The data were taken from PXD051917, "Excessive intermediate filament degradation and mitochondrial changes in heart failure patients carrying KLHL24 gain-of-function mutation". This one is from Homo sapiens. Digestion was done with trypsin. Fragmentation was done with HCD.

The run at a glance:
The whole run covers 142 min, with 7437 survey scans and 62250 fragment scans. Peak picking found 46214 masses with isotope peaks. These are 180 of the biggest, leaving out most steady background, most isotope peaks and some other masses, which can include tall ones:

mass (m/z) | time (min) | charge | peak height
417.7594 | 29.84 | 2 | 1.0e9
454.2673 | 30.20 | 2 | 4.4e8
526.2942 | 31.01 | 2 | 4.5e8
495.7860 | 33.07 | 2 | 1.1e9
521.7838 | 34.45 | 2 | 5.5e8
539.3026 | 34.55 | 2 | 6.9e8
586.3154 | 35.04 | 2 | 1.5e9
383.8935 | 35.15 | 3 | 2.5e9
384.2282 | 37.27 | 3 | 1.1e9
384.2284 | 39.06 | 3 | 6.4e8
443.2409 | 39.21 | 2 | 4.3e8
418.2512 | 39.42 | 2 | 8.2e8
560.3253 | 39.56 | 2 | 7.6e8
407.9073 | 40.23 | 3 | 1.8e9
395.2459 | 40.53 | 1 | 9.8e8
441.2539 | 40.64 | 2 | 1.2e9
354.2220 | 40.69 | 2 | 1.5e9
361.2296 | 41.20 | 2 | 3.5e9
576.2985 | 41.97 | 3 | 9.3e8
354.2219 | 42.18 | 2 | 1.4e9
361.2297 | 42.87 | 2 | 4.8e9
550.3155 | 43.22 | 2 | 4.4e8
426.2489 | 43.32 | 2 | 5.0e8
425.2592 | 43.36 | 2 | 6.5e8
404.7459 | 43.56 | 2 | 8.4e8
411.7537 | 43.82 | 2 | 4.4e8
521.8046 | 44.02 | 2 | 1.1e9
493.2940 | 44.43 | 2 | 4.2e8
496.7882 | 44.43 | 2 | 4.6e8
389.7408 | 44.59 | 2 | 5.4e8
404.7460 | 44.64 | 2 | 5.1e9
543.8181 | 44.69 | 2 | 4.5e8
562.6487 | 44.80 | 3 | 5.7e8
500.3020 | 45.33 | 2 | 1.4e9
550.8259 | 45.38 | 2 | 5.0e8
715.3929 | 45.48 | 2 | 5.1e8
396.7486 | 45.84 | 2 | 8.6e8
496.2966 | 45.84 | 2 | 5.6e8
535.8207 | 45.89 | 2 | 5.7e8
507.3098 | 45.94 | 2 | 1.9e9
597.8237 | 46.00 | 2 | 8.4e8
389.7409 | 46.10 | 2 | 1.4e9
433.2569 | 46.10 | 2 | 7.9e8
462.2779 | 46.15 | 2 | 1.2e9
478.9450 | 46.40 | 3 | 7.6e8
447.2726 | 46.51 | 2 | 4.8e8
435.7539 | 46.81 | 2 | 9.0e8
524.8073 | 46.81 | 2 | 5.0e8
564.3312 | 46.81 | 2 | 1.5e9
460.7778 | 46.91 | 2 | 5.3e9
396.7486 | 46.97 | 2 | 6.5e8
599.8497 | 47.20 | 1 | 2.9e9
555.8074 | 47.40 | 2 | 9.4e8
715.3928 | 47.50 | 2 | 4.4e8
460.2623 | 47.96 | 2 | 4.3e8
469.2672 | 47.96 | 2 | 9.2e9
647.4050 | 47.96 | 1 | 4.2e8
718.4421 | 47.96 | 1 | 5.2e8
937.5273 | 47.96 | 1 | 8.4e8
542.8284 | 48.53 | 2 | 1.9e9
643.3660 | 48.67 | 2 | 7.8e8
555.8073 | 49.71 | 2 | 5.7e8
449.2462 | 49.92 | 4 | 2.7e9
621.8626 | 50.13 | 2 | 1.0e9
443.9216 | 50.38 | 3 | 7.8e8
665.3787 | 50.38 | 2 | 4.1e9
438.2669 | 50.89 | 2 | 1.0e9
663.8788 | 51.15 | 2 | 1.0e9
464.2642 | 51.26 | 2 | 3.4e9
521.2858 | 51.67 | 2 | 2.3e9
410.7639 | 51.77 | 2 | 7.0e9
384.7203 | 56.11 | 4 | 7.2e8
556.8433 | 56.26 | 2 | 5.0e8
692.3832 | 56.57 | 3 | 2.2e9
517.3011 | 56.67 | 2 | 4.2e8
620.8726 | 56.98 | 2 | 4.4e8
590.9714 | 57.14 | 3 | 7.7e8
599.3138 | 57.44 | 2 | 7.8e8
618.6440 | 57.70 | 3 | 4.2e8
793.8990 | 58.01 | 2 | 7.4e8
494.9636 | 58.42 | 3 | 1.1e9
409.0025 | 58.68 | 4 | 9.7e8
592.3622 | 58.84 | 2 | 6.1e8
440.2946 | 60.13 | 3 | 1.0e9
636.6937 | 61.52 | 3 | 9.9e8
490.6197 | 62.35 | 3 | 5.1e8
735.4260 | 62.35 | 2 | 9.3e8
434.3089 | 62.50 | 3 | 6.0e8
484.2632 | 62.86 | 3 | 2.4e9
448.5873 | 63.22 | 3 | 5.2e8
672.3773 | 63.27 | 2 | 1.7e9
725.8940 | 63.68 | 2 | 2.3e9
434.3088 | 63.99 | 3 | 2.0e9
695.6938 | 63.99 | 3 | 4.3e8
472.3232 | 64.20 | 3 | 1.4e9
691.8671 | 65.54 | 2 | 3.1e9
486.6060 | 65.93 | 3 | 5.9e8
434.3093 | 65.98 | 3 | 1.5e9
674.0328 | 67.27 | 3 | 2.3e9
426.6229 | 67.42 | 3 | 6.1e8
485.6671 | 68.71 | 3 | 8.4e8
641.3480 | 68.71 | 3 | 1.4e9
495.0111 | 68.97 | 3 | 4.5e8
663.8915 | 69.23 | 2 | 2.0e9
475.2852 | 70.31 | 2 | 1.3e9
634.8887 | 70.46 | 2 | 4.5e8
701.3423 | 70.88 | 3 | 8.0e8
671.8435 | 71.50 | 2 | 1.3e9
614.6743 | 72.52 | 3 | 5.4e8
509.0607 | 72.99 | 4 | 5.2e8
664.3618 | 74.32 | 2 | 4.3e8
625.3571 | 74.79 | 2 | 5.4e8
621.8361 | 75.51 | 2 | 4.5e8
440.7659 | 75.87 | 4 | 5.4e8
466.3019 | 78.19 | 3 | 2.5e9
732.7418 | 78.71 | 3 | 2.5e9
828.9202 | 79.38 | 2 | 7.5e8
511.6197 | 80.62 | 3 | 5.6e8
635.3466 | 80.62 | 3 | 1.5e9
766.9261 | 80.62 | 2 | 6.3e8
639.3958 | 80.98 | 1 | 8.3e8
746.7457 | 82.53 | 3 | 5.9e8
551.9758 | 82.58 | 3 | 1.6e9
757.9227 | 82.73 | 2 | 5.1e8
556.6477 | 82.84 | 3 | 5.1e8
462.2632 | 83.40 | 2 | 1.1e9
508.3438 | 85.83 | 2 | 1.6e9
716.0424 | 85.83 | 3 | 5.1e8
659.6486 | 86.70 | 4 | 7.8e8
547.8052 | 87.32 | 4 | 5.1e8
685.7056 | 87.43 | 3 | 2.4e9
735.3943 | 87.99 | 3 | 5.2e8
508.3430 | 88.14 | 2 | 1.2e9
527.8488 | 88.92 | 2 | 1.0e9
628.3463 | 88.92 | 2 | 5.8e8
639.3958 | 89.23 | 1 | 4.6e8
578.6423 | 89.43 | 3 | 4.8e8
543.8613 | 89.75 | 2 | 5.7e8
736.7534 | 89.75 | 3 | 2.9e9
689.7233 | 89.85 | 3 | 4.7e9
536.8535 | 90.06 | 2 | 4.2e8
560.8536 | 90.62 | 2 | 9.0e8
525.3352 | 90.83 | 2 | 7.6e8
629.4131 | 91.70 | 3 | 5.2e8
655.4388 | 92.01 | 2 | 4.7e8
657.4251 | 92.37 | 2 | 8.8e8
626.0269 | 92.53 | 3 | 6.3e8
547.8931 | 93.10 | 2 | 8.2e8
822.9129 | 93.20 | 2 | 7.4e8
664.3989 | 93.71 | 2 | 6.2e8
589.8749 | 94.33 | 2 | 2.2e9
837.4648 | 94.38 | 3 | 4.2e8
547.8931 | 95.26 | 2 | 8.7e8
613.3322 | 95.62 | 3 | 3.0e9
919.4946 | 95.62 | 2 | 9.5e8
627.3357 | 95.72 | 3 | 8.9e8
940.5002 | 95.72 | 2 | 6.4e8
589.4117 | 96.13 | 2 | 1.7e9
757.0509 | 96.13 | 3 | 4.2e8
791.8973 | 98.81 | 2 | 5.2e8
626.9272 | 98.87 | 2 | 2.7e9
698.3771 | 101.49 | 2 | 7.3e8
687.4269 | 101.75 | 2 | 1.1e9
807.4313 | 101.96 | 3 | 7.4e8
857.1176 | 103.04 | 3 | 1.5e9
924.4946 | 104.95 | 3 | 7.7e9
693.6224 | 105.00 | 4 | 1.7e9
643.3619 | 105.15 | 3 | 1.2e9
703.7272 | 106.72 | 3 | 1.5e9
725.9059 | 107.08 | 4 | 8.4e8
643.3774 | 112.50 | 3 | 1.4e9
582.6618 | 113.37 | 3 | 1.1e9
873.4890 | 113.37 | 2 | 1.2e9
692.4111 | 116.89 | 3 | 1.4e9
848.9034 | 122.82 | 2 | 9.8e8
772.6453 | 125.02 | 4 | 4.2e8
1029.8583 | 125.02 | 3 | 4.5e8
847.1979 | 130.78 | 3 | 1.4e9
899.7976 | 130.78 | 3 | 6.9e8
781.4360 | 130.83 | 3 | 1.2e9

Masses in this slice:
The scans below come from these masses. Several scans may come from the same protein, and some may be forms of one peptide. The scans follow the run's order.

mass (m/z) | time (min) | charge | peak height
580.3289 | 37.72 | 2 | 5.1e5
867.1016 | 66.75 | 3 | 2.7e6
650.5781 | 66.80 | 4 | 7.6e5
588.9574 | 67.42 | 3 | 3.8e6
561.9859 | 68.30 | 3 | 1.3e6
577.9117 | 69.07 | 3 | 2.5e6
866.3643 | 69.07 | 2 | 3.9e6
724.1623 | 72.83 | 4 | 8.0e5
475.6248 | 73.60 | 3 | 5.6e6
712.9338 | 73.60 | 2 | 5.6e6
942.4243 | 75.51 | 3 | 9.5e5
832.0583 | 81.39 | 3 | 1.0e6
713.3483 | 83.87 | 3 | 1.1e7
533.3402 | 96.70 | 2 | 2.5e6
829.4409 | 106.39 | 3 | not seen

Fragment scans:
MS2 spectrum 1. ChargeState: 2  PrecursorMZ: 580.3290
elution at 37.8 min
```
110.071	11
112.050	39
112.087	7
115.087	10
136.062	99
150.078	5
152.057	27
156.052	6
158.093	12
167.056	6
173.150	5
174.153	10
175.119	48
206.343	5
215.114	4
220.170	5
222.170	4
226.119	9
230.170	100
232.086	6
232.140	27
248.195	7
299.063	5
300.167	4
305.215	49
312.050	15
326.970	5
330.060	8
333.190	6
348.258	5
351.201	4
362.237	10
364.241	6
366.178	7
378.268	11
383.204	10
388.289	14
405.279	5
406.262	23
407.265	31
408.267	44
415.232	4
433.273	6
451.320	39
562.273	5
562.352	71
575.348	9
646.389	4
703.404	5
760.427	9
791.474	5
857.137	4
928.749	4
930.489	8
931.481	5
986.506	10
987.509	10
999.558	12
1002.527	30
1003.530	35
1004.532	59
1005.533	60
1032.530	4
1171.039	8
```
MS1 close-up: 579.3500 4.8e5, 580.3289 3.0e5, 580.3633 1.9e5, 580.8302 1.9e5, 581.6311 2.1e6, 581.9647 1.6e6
Assignments: [(175.119, "y(1)"), (362.237, "b(1)"), (433.273, "b(2)"), (575.348, "b(4)"), (646.389, "b(5)"), (703.404, "b(6)"), (760.427, "b(7)"), (158.093, "y(1)-NH3"), (383.204, "y(3)-NH3"), (405.279, "a(2)"), (112.087, "immonium R-NH3"), (305.215, "tag ion")]
Call: (tmtpro)-GAAAAGGPQR
Probability: 90%
Protein: BTB/POZ domain-containing protein 1 (BTBD1, Q9H0C5)

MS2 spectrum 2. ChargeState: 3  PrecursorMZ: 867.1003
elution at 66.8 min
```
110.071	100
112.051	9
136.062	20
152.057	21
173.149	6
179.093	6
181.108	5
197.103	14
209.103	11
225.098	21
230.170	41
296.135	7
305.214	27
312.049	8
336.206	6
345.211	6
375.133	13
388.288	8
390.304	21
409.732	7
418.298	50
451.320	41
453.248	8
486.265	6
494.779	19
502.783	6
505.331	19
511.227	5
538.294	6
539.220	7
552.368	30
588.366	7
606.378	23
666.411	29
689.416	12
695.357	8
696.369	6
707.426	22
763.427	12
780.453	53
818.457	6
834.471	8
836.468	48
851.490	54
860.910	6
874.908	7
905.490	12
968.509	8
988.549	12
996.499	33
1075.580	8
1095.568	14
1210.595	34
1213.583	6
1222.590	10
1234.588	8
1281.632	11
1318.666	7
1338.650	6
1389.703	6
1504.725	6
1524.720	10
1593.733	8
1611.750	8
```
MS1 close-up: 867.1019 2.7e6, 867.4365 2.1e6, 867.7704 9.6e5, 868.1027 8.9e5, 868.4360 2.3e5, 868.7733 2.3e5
Assignments: [(451.320, "y(1)"), (552.368, "y(2)"), (666.411, "y(3)"), (780.453, "y(4)"), (851.490, "y(5)"), (988.549, "y(6)"), (494.779, "y(6)^2"), (1075.580, "y(7)"), (538.294, "y(7)^2"), (1318.666, "y(10)"), (1389.703, "y(11)"), (695.357, "y(11)^2"), (1504.725, "y(12)"), (418.298, "b(1)"), (505.331, "b(2)"), (606.378, "b(3)"), (707.426, "b(4)"), (836.468, "b(5)"), (996.499, "b(6)"), (1095.568, "b(7)"), (1210.595, "b(8)"), (1281.632, "b(9)"), (1338.650, "b(10)"), (1524.720, "b(12)"), (1611.750, "b(13)"), (874.908, "b(14)^2"), (763.427, "y(4)-NH3"), (834.471, "y(5)-NH3"), (486.265, "y(6)-NH3^2"), (588.366, "b(3)-H2O"), (689.416, "b(4)-H2O"), (818.457, "b(5)-H2O"), (1593.733, "b(13)-H2O"), (390.304, "a(1)"), (968.509, "a(6)"), (181.108, "internal HA-CO"), (197.103, "internal SH-CO"), (209.103, "internal HA"), (225.098, "internal SH"), (296.135, "internal SHA"), (375.133, "internal C(cam)VD"), (110.071, "immonium H"), (305.214, "tag ion")]
Call: (tmtpro)-LSTTEC(cam)VDAGGESHANNTK(tmtpro)
Probability: 99%
Protein: Peroxidasin homolog (PXDN, Q92626)

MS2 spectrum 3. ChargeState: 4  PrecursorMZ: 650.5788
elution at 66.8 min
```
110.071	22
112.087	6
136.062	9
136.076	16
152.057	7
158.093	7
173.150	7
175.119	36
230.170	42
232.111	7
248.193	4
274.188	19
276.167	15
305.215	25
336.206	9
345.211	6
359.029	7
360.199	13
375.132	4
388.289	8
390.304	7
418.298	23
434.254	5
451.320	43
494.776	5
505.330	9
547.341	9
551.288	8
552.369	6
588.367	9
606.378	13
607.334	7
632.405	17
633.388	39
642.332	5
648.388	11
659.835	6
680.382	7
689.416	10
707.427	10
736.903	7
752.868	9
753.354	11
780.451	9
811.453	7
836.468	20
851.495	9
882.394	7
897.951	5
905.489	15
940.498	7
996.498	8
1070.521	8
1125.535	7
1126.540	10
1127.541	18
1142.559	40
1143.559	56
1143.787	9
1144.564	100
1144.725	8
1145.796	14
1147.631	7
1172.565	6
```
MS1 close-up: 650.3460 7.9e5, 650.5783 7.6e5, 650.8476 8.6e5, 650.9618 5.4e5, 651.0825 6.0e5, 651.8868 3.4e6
Same neutral mass as scan 2, in a different charge state and at about the same time. The peaks in common include scan 2's b(4), b(5), b(6), y(1), y(2), y(4), y(5) and y(6)^2.
Assignments: [(451.320, "y(1)"), (552.369, "y(2)"), (780.451, "y(4)"), (851.495, "y(5)"), (494.776, "y(6)^2"), (659.835, "y(10)^2"), (752.868, "y(12)^2"), (418.298, "b(1)"), (505.330, "b(2)"), (606.378, "b(3)"), (707.427, "b(4)"), (836.468, "b(5)"), (996.498, "b(6)"), (588.367, "b(3)-H2O"), (689.416, "b(4)-H2O"), (390.304, "a(1)"), (375.132, "internal C(cam)VD"), (110.071, "immonium H"), (305.215, "tag ion")]
Call: (tmtpro)-LSTTEC(cam)VDAGGESHANNTK(tmtpro)
Probability: 99%
Protein: Peroxidasin homolog (PXDN, Q92626)

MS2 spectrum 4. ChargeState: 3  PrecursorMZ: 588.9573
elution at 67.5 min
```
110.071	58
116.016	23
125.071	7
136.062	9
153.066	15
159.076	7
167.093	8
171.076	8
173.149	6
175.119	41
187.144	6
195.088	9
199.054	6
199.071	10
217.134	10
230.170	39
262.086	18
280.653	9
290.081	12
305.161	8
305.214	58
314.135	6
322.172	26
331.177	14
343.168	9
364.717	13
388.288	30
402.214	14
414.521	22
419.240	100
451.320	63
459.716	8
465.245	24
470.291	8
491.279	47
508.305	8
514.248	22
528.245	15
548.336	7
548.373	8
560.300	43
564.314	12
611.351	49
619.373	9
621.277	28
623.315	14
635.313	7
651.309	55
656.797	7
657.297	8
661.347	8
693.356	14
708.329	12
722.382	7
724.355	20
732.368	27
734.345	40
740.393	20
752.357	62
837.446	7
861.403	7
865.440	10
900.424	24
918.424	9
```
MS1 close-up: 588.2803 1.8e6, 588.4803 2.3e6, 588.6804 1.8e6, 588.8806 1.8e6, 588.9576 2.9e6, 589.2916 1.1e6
Assignments: [(451.320, "y(1)"), (611.351, "y(2)"), (740.393, "y(3)"), (900.424, "y(4)"), (491.279, "b(2)"), (651.309, "b(3)"), (752.357, "b(4)"), (865.440, "b(5)"), (722.382, "y(3)-H2O"), (734.345, "b(4)-H2O"), (623.315, "a(3)"), (837.446, "a(5)"), (305.214, "tag ion")]
Call: (tmtpro)-DAC(cam)TIC(cam)EC(cam)K(tmtpro)
Probability: 99%
Protein: Peroxidasin homolog (PXDN, Q92626)
Further peaks fit a co-eluting peptide: (tmtpro)-C(cam)VC(cam)HGHADAC(cam)DAK(tmtpro)DPTDPFR [z=5] - y(1) 175.119, y(3) 419.240, b(2) 564.314, y(5) 635.313, y(6) 732.368, b(4) 861.403, b(5) 918.424

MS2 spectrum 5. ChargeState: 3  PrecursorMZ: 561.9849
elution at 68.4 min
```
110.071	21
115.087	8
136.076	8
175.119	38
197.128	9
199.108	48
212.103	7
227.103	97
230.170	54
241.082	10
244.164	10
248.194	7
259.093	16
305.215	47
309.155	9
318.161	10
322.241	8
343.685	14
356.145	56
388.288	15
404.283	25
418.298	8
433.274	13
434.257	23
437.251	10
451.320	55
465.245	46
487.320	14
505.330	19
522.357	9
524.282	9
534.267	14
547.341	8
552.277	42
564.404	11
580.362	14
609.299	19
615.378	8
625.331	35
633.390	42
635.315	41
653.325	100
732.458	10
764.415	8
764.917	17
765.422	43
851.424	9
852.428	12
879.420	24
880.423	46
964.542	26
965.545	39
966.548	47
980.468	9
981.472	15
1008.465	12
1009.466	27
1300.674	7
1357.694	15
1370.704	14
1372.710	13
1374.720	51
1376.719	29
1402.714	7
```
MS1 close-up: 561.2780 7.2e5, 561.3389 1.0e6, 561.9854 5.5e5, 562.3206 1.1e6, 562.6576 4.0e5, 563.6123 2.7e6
Assignments: [(451.320, "y(1)"), (580.362, "y(2)"), (404.283, "b(1)"), (505.330, "b(2)"), (633.390, "b(3)"), (732.458, "b(4)"), (487.320, "b(2)-H2O"), (615.378, "b(3)-H2O"), (305.215, "tag ion")]
Call: (tmtpro)-VTQVENEEK(tmtpro)
Probability: 90%
Protein: Nuclear envelope integral membrane protein 1 (NEMP1, O14524)

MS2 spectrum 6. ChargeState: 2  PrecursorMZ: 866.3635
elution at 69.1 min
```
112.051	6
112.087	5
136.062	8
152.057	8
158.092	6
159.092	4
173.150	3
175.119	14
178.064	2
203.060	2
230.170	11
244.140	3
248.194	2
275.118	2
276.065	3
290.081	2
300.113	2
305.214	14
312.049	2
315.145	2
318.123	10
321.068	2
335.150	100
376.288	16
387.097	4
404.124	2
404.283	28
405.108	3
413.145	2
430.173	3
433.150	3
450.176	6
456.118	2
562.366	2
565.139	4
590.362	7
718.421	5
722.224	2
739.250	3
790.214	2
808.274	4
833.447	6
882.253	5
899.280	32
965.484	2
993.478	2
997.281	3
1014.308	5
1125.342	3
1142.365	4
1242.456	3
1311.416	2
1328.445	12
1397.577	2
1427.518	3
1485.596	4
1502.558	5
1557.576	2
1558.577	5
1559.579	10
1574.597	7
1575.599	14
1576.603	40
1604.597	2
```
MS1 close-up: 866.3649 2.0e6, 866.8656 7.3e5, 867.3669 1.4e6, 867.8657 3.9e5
Assignments: [(175.119, "y(1)"), (335.150, "y(2)"), (450.176, "y(3)"), (739.250, "y(5)"), (899.280, "y(6)"), (1014.308, "y(7)"), (1142.365, "y(8)"), (1328.445, "y(9)"), (404.283, "b(1)"), (590.362, "b(2)"), (718.421, "b(3)"), (833.447, "b(4)"), (993.478, "b(5)"), (1397.577, "b(8)"), (158.092, "y(1)-NH3"), (318.123, "y(2)-NH3"), (433.150, "y(3)-NH3"), (722.224, "y(5)-NH3"), (882.253, "y(6)-NH3"), (997.281, "y(7)-NH3"), (1125.342, "y(8)-NH3"), (1311.416, "y(9)-NH3"), (376.288, "a(1)"), (562.366, "a(2)"), (965.484, "a(5)"), (276.065, "internal DC(cam)"), (290.081, "internal C(cam)E"), (315.145, "internal WQ"), (321.068, "internal C(cam)C(cam)"), (387.097, "internal C(cam)ED-H2O"), (404.124, "internal QDC(cam)"), (405.108, "internal C(cam)ED"), (430.173, "internal WQD"), (565.139, "internal DC(cam)C(cam)E"), (112.087, "immonium R-NH3"), (159.092, "immonium W"), (305.214, "tag ion")]
Call: (tmtpro)-VWQDC(cam)C(cam)EDC(cam)R
Probability: 99%
Protein: Peroxidasin homolog (PXDN, Q92626)

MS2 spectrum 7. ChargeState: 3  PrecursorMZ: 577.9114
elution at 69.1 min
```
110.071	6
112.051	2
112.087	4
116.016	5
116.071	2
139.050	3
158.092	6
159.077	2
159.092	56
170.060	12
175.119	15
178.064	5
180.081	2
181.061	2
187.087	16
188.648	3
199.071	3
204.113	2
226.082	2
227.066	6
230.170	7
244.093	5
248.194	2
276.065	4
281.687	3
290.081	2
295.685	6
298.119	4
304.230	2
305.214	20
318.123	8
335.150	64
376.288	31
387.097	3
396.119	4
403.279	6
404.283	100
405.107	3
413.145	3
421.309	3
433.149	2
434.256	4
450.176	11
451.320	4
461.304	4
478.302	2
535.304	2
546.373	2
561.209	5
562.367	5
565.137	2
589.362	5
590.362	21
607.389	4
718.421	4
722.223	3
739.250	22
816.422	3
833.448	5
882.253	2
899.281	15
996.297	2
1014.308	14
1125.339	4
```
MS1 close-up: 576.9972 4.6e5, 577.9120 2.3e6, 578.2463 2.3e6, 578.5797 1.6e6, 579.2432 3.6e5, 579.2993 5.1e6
The same neutral mass as scan 6, at another charge and at about the same time. Shared peaks include scan 6's b(3), b(4), y(1), y(2), y(3), y(5), y(6) and y(7).
Assignments: [(175.119, "y(1)"), (335.150, "y(2)"), (450.176, "y(3)"), (739.250, "y(5)"), (899.281, "y(6)"), (1014.308, "y(7)"), (404.283, "b(1)"), (590.362, "b(2)"), (718.421, "b(3)"), (833.448, "b(4)"), (158.092, "y(1)-NH3"), (318.123, "y(2)-NH3"), (433.149, "y(3)-NH3"), (561.209, "y(4)-H2O"), (722.223, "y(5)-NH3"), (882.253, "y(6)-NH3"), (996.297, "y(7)-H2O"), (1125.339, "y(8)-NH3"), (816.422, "b(4)-NH3"), (376.288, "a(1)"), (562.367, "a(2)"), (244.093, "internal QD"), (276.065, "internal DC(cam)"), (290.081, "internal C(cam)E"), (387.097, "internal C(cam)ED-H2O"), (405.107, "internal C(cam)ED"), (565.137, "internal DC(cam)C(cam)E"), (112.087, "immonium R-NH3"), (159.092, "immonium W"), (305.214, "tag ion")]
Call: (tmtpro)-VWQDC(cam)C(cam)EDC(cam)R
Probability: 99%
Protein: Peroxidasin homolog (PXDN, Q92626)

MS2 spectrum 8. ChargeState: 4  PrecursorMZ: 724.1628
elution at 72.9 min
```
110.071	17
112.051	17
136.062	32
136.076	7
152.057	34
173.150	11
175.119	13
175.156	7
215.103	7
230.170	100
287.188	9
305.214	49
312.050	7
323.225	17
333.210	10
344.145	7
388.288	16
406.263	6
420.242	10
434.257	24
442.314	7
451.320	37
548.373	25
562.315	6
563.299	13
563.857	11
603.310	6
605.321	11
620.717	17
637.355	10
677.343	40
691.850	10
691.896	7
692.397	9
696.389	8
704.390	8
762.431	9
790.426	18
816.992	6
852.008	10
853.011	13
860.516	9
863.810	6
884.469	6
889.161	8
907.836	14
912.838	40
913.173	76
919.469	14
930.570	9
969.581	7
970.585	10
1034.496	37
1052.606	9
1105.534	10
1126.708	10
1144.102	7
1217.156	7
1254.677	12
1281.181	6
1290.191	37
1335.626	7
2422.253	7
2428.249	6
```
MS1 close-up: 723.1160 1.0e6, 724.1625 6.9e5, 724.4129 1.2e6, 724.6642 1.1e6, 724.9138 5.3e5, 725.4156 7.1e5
Assignments: [(451.320, "y(1)"), (442.314, "y(2)^2"), (1126.708, "y(5)"), (563.857, "y(5)^2"), (930.570, "y(9)^2"), (620.717, "y(9)^3"), (1052.606, "y(11)^2"), (434.257, "b(1)"), (563.299, "b(2)"), (677.343, "b(3)"), (790.426, "b(4)"), (919.469, "b(5)"), (1034.496, "b(6)"), (1105.534, "b(7)"), (1335.626, "b(9)"), (884.469, "b(10)^2"), (406.263, "a(1)"), (762.431, "a(4)"), (305.214, "tag ion")]
Call: (tmtpro)-EENIEDATEK(tmtpro)GGEK(tmtpro)K(tmtpro)
Probability: 99%
Protein: High mobility group nucleosome-binding domain-containing protein 5 (HMGN5, P82970)

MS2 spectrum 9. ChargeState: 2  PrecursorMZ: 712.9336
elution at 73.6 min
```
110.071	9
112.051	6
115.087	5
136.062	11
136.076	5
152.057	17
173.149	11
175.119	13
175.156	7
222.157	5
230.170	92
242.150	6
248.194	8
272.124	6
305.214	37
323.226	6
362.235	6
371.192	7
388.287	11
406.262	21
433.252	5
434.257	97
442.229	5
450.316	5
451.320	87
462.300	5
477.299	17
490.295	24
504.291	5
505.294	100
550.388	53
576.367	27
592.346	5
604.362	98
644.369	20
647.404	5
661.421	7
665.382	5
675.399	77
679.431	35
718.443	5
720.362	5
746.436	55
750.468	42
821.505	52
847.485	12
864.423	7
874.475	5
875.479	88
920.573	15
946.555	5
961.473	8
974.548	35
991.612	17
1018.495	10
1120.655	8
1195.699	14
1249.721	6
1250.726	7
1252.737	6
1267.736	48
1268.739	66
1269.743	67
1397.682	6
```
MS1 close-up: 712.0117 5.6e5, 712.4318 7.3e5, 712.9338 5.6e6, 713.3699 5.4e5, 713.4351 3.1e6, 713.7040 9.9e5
Assignments: [(451.320, "y(1)"), (550.388, "y(2)"), (679.431, "y(3)"), (750.468, "y(4)"), (821.505, "y(5)"), (920.573, "y(6)"), (991.612, "y(7)"), (434.257, "b(1)"), (505.294, "b(2)"), (604.362, "b(3)"), (675.399, "b(4)"), (746.436, "b(5)"), (875.479, "b(6)"), (974.548, "b(7)"), (661.421, "y(3)-H2O"), (406.262, "a(1)"), (477.299, "a(2)"), (576.367, "a(3)"), (647.404, "a(4)"), (718.443, "a(5)"), (847.485, "a(6)"), (946.555, "a(7)"), (242.150, "internal AVA"), (272.124, "internal AAE"), (371.192, "internal VAAE"), (305.214, "tag ion")]
Call: (tmtpro)-EAVAAEVK(tmtpro)
Probability: 99%
Protein: High mobility group nucleosome-binding domain-containing protein 5 (HMGN5, P82970)

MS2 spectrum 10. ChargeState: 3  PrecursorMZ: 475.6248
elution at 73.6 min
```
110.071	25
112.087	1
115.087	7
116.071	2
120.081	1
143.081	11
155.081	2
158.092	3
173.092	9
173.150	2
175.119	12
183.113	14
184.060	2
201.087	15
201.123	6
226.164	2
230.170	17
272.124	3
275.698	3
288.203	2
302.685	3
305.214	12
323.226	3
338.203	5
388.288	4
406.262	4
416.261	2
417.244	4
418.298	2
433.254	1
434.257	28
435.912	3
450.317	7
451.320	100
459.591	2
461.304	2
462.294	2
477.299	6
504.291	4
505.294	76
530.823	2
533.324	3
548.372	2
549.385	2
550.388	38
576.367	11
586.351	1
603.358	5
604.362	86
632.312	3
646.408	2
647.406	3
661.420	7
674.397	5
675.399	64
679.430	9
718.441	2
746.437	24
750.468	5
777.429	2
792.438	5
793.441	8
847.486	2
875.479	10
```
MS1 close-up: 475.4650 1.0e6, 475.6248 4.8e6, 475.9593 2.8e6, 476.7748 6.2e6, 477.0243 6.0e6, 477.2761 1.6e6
Same neutral mass as scan 9, at another charge and at about the same time. The peaks in common include that scan's b(3), b(4), b(5), b(6), y(1), y(2), y(3) and y(4).
Assignments: [(451.320, "y(1)"), (226.164, "y(1)^2"), (550.388, "y(2)"), (275.698, "y(2)^2"), (679.430, "y(3)"), (750.468, "y(4)"), (434.257, "b(1)"), (505.294, "b(2)"), (604.362, "b(3)"), (675.399, "b(4)"), (746.437, "b(5)"), (875.479, "b(6)"), (661.420, "y(3)-H2O"), (586.351, "b(3)-H2O"), (406.262, "a(1)"), (477.299, "a(2)"), (576.367, "a(3)"), (647.406, "a(4)"), (718.441, "a(5)"), (847.486, "a(6)"), (115.087, "internal AA-CO"), (143.081, "internal AA"), (173.092, "internal AE-CO"), (201.087, "internal AE"), (272.124, "internal AAE"), (305.214, "tag ion")]
Call: (tmtpro)-EAVAAEVK(tmtpro)
Probability: 99%
Protein: High mobility group nucleosome-binding domain-containing protein 5 (HMGN5, P82970)

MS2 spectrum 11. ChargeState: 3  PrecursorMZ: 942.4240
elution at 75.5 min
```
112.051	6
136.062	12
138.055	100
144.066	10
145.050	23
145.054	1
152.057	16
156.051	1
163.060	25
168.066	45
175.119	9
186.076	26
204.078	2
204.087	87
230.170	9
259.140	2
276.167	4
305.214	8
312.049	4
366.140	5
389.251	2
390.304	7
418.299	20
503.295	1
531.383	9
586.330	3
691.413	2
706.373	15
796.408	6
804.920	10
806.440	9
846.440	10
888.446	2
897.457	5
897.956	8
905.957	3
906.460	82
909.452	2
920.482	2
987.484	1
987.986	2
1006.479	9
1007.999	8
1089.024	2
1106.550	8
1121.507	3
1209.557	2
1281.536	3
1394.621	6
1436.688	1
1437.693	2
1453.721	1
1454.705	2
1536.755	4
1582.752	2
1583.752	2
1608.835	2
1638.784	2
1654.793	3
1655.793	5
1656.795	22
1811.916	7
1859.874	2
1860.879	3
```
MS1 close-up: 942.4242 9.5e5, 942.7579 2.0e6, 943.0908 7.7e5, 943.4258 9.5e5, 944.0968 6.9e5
Assignments: [(175.119, "y(1)"), (276.167, "y(2)"), (389.251, "y(3)"), (503.295, "y(4)"), (418.299, "b(1)"), (531.383, "b(2)"), (691.413, "b(3)"), (806.440, "b(4)"), (920.482, "b(5)"), (1106.550, "b(7)"), (259.140, "y(2)-NH3"), (390.304, "a(1)"), (138.055, "oxonium HexNAc fragment"), (144.066, "oxonium HexNAc fragment"), (168.066, "oxonium HexNAc-2H2O"), (186.076, "oxonium HexNAc-H2O"), (204.087, "oxonium HexNAc"), (366.140, "oxonium HexHexNAc"), (804.920, "Y0^2"), (906.460, "Y1^2"), (1007.999, "Y2^2"), (1089.024, "Y3^2"), (1608.835, "Y0"), (1811.916, "Y1"), (305.214, "tag ion")]
Call: (tmtpro)-ILC(cam)DNADN(HexNAc2Hex5)ITR
Probability: 90%
Protein: Peroxidasin homolog (PXDN, Q92626)

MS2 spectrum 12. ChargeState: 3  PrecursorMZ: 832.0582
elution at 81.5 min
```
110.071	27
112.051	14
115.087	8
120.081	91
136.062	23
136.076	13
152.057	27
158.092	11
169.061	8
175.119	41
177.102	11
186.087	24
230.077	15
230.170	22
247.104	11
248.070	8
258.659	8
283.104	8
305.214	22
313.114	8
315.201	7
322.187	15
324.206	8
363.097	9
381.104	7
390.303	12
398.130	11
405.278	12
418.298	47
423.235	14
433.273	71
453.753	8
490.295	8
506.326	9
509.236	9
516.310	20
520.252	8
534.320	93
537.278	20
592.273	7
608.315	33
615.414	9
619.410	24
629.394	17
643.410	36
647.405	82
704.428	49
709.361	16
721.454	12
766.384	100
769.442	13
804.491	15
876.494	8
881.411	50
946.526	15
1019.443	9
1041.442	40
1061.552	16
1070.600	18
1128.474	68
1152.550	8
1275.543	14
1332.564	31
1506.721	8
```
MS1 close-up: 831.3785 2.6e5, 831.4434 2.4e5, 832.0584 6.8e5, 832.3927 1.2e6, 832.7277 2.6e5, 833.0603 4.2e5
Assignments: [(175.119, "y(1)"), (322.187, "y(2)"), (423.235, "y(3)"), (537.278, "y(4)"), (608.315, "y(5)"), (709.361, "y(6)"), (766.384, "y(7)"), (881.411, "y(8)"), (1041.442, "y(9)"), (1128.474, "y(10)"), (1275.543, "y(11)"), (1332.564, "y(12)"), (433.273, "b(1)"), (534.320, "b(2)"), (647.405, "b(3)"), (704.428, "b(4)"), (946.526, "b(6)"), (1061.552, "b(7)"), (158.092, "y(1)-NH3"), (520.252, "y(4)-NH3"), (516.310, "b(2)-H2O"), (629.394, "b(3)-H2O"), (405.278, "a(1)"), (506.326, "a(2)"), (619.410, "a(3)"), (186.087, "internal GQ"), (230.077, "internal ND"), (248.070, "internal SC(cam)"), (363.097, "internal SC(cam)D"), (120.081, "immonium F"), (305.214, "tag ion")]
Call: (tmtpro)-QTLGQNDTGFSC(cam)DGTANTFR
Probability: 99%
Protein: BTB/POZ domain-containing protein 1 (BTBD1, Q9H0C5)

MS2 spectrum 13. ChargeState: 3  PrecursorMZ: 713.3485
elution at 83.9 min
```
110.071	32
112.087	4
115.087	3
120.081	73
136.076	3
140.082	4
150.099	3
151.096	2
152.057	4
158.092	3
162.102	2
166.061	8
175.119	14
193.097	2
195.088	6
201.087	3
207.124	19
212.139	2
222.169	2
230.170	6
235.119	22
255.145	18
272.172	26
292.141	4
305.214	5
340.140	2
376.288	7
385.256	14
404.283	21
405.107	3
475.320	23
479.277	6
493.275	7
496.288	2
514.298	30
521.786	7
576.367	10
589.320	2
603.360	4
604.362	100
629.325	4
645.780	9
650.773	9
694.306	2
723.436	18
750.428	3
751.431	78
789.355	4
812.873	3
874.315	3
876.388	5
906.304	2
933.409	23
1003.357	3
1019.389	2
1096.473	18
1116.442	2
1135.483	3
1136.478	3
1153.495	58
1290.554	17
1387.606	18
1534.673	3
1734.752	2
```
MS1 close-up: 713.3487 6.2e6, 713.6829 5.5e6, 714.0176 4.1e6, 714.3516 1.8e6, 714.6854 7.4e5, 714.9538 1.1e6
Assignments: [(175.119, "y(1)"), (272.172, "y(2)"), (385.256, "y(3)"), (514.298, "y(4)"), (629.325, "y(5)"), (789.355, "y(6)"), (876.388, "y(7)"), (933.409, "y(8)"), (1096.473, "y(9)"), (1153.495, "y(10)"), (1290.554, "y(11)"), (645.780, "y(11)^2"), (1387.606, "y(12)"), (694.306, "y(12)^2"), (1534.673, "y(13)"), (1734.752, "y(15)"), (404.283, "b(1)"), (475.320, "b(2)"), (604.362, "b(3)"), (751.431, "b(4)"), (493.275, "b(6)^2"), (521.786, "b(7)^2"), (812.873, "b(12)^2"), (158.092, "y(1)-NH3"), (255.145, "y(2)-NH3"), (496.288, "y(4)-H2O"), (1135.483, "y(10)-H2O"), (376.288, "a(1)"), (576.367, "a(3)"), (723.436, "a(4)"), (195.088, "internal HG"), (201.087, "internal AE"), (207.124, "internal PH-CO"), (235.119, "internal PH"), (292.141, "internal PHG"), (405.107, "internal C(cam)DE"), (110.071, "immonium H"), (112.087, "immonium R-NH3"), (120.081, "immonium F"), (136.076, "immonium Y"), (305.214, "tag ion"), (1136.478, "y(10)-H2O M+1")]
Call: (tmtpro)-VAEFPHGYGSC(cam)DEIPR
Probability: 99%
Protein: Peroxidasin homolog (PXDN, Q92626)

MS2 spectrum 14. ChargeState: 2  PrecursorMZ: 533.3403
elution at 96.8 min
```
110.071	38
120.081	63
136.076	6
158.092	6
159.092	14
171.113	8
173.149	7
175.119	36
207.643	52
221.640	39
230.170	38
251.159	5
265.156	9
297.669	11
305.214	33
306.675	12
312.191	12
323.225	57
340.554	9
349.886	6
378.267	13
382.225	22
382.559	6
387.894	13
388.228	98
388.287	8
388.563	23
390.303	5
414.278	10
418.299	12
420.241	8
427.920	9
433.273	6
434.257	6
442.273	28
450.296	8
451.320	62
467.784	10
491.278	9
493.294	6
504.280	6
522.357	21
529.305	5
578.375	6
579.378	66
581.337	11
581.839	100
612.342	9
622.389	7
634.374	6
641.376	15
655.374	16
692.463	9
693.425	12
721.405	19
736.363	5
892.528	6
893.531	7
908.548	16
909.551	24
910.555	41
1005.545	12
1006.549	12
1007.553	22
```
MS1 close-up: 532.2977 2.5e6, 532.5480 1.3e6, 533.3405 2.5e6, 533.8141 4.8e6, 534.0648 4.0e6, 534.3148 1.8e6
Assignments: [(175.119, "y(1)"), (251.159, "y(5)^2"), (418.299, "b(1)"), (622.389, "b(3)"), (693.425, "b(4)"), (158.092, "y(1)-NH3"), (390.303, "a(1)"), (120.081, "immonium F"), (305.214, "tag ion")]
Call: (tmtpro)-LFGAVVR
Probability: 90%
Protein: BTB/POZ domain-containing protein 1 (BTBD1, Q9H0C5)

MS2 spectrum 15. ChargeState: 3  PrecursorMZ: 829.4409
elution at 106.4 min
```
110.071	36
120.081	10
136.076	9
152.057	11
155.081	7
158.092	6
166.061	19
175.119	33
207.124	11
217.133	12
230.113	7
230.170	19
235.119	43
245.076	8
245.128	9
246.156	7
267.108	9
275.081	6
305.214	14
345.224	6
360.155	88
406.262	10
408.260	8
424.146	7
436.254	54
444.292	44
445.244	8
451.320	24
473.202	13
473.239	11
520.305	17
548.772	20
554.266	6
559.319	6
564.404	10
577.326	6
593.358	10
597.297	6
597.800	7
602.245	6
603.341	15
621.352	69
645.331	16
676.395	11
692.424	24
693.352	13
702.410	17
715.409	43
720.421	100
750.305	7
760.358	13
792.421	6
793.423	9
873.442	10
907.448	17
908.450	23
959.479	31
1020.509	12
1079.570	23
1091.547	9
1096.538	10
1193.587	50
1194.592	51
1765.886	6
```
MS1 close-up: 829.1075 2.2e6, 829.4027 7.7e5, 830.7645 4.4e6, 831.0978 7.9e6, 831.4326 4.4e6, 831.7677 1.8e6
Assignments: [(175.119, "y(1)"), (345.224, "y(3)"), (444.292, "y(4)"), (559.319, "y(5)"), (715.409, "y(7)"), (959.479, "y(9)"), (1096.538, "y(10)"), (548.772, "y(10)^2"), (1193.587, "y(11)"), (597.297, "y(11)^2"), (406.262, "b(1)"), (520.305, "b(2)"), (621.352, "b(3)"), (720.421, "b(4)"), (1079.570, "b(7)"), (158.092, "y(1)-NH3"), (603.341, "b(3)-H2O"), (702.410, "b(4)-H2O"), (593.358, "a(3)"), (692.424, "a(4)"), (207.124, "internal PH-CO"), (217.133, "internal PF-CO"), (235.119, "internal PH"), (245.076, "internal ED"), (245.128, "internal PF"), (267.108, "internal HE"), (360.155, "internal PFD"), (445.244, "internal TVPF"), (473.239, "internal PFDL"), (110.071, "immonium H"), (120.081, "immonium F"), (305.214, "tag ion"), (597.800, "y(11)^2 M+1"), (1194.592, "y(11) M+1")]
Call: (tmtpro)-TNTVPFDLVPHEDGVDVAVR selected as M+2
Probability: 99%
Protein: Mitochondrial ubiquitin ligase activator of NFKB 1 (MUL1, Q969V5)

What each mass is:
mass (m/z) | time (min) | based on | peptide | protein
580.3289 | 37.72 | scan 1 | (tmtpro)-GAAAAGGPQR | BTBD1
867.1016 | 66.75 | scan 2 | (tmtpro)-LSTTEC(cam)VDAGGESHANNTK(tmtpro) | PXDN
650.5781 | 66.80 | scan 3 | (tmtpro)-LSTTEC(cam)VDAGGESHANNTK(tmtpro) | PXDN
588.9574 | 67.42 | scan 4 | (tmtpro)-DAC(cam)TIC(cam)EC(cam)K(tmtpro) | PXDN
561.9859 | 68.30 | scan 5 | (tmtpro)-VTQVENEEK(tmtpro) | NEMP1
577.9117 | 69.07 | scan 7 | (tmtpro)-VWQDC(cam)C(cam)EDC(cam)R | PXDN
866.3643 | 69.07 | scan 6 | (tmtpro)-VWQDC(cam)C(cam)EDC(cam)R | PXDN
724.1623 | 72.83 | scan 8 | (tmtpro)-EENIEDATEK(tmtpro)GGEK(tmtpro)K(tmtpro) | HMGN5
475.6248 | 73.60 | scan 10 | (tmtpro)-EAVAAEVK(tmtpro) | HMGN5
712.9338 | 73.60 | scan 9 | (tmtpro)-EAVAAEVK(tmtpro) | HMGN5
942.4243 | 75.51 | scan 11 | (tmtpro)-ILC(cam)DNADN(HexNAc2Hex5)ITR | PXDN
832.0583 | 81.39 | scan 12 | (tmtpro)-QTLGQNDTGFSC(cam)DGTANTFR | BTBD1
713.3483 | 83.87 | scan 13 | (tmtpro)-VAEFPHGYGSC(cam)DEIPR | PXDN
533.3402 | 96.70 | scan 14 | (tmtpro)-LFGAVVR | BTBD1
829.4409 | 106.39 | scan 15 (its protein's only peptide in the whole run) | (tmtpro)-TNTVPFDLVPHEDGVDVAVR selected as M+2 | MUL1 (rests on one peptide)

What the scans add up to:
- Scans 1, 12 and 14: 3 peptides of BTB/POZ domain-containing protein 1 (BTBD1, Q9H0C5). These scans cover residues 80-89, 240-246 and 389-408 of its 482 residues.
- Scans 2, 3, 4, 6, 7, 11 and 13: 5 peptides of Peroxidasin homolog (PXDN, Q92626). These scans cover residues 1273-1283, 1291-1306, 1311-1320, 1410-1428 and 1432-1440 of its 1479 residues.
- Scans 8, 9 and 10: 2 peptides of High mobility group nucleosome-binding domain-containing protein 5 (HMGN5, P82970). These scans cover residues 102-124 of its 282 residues.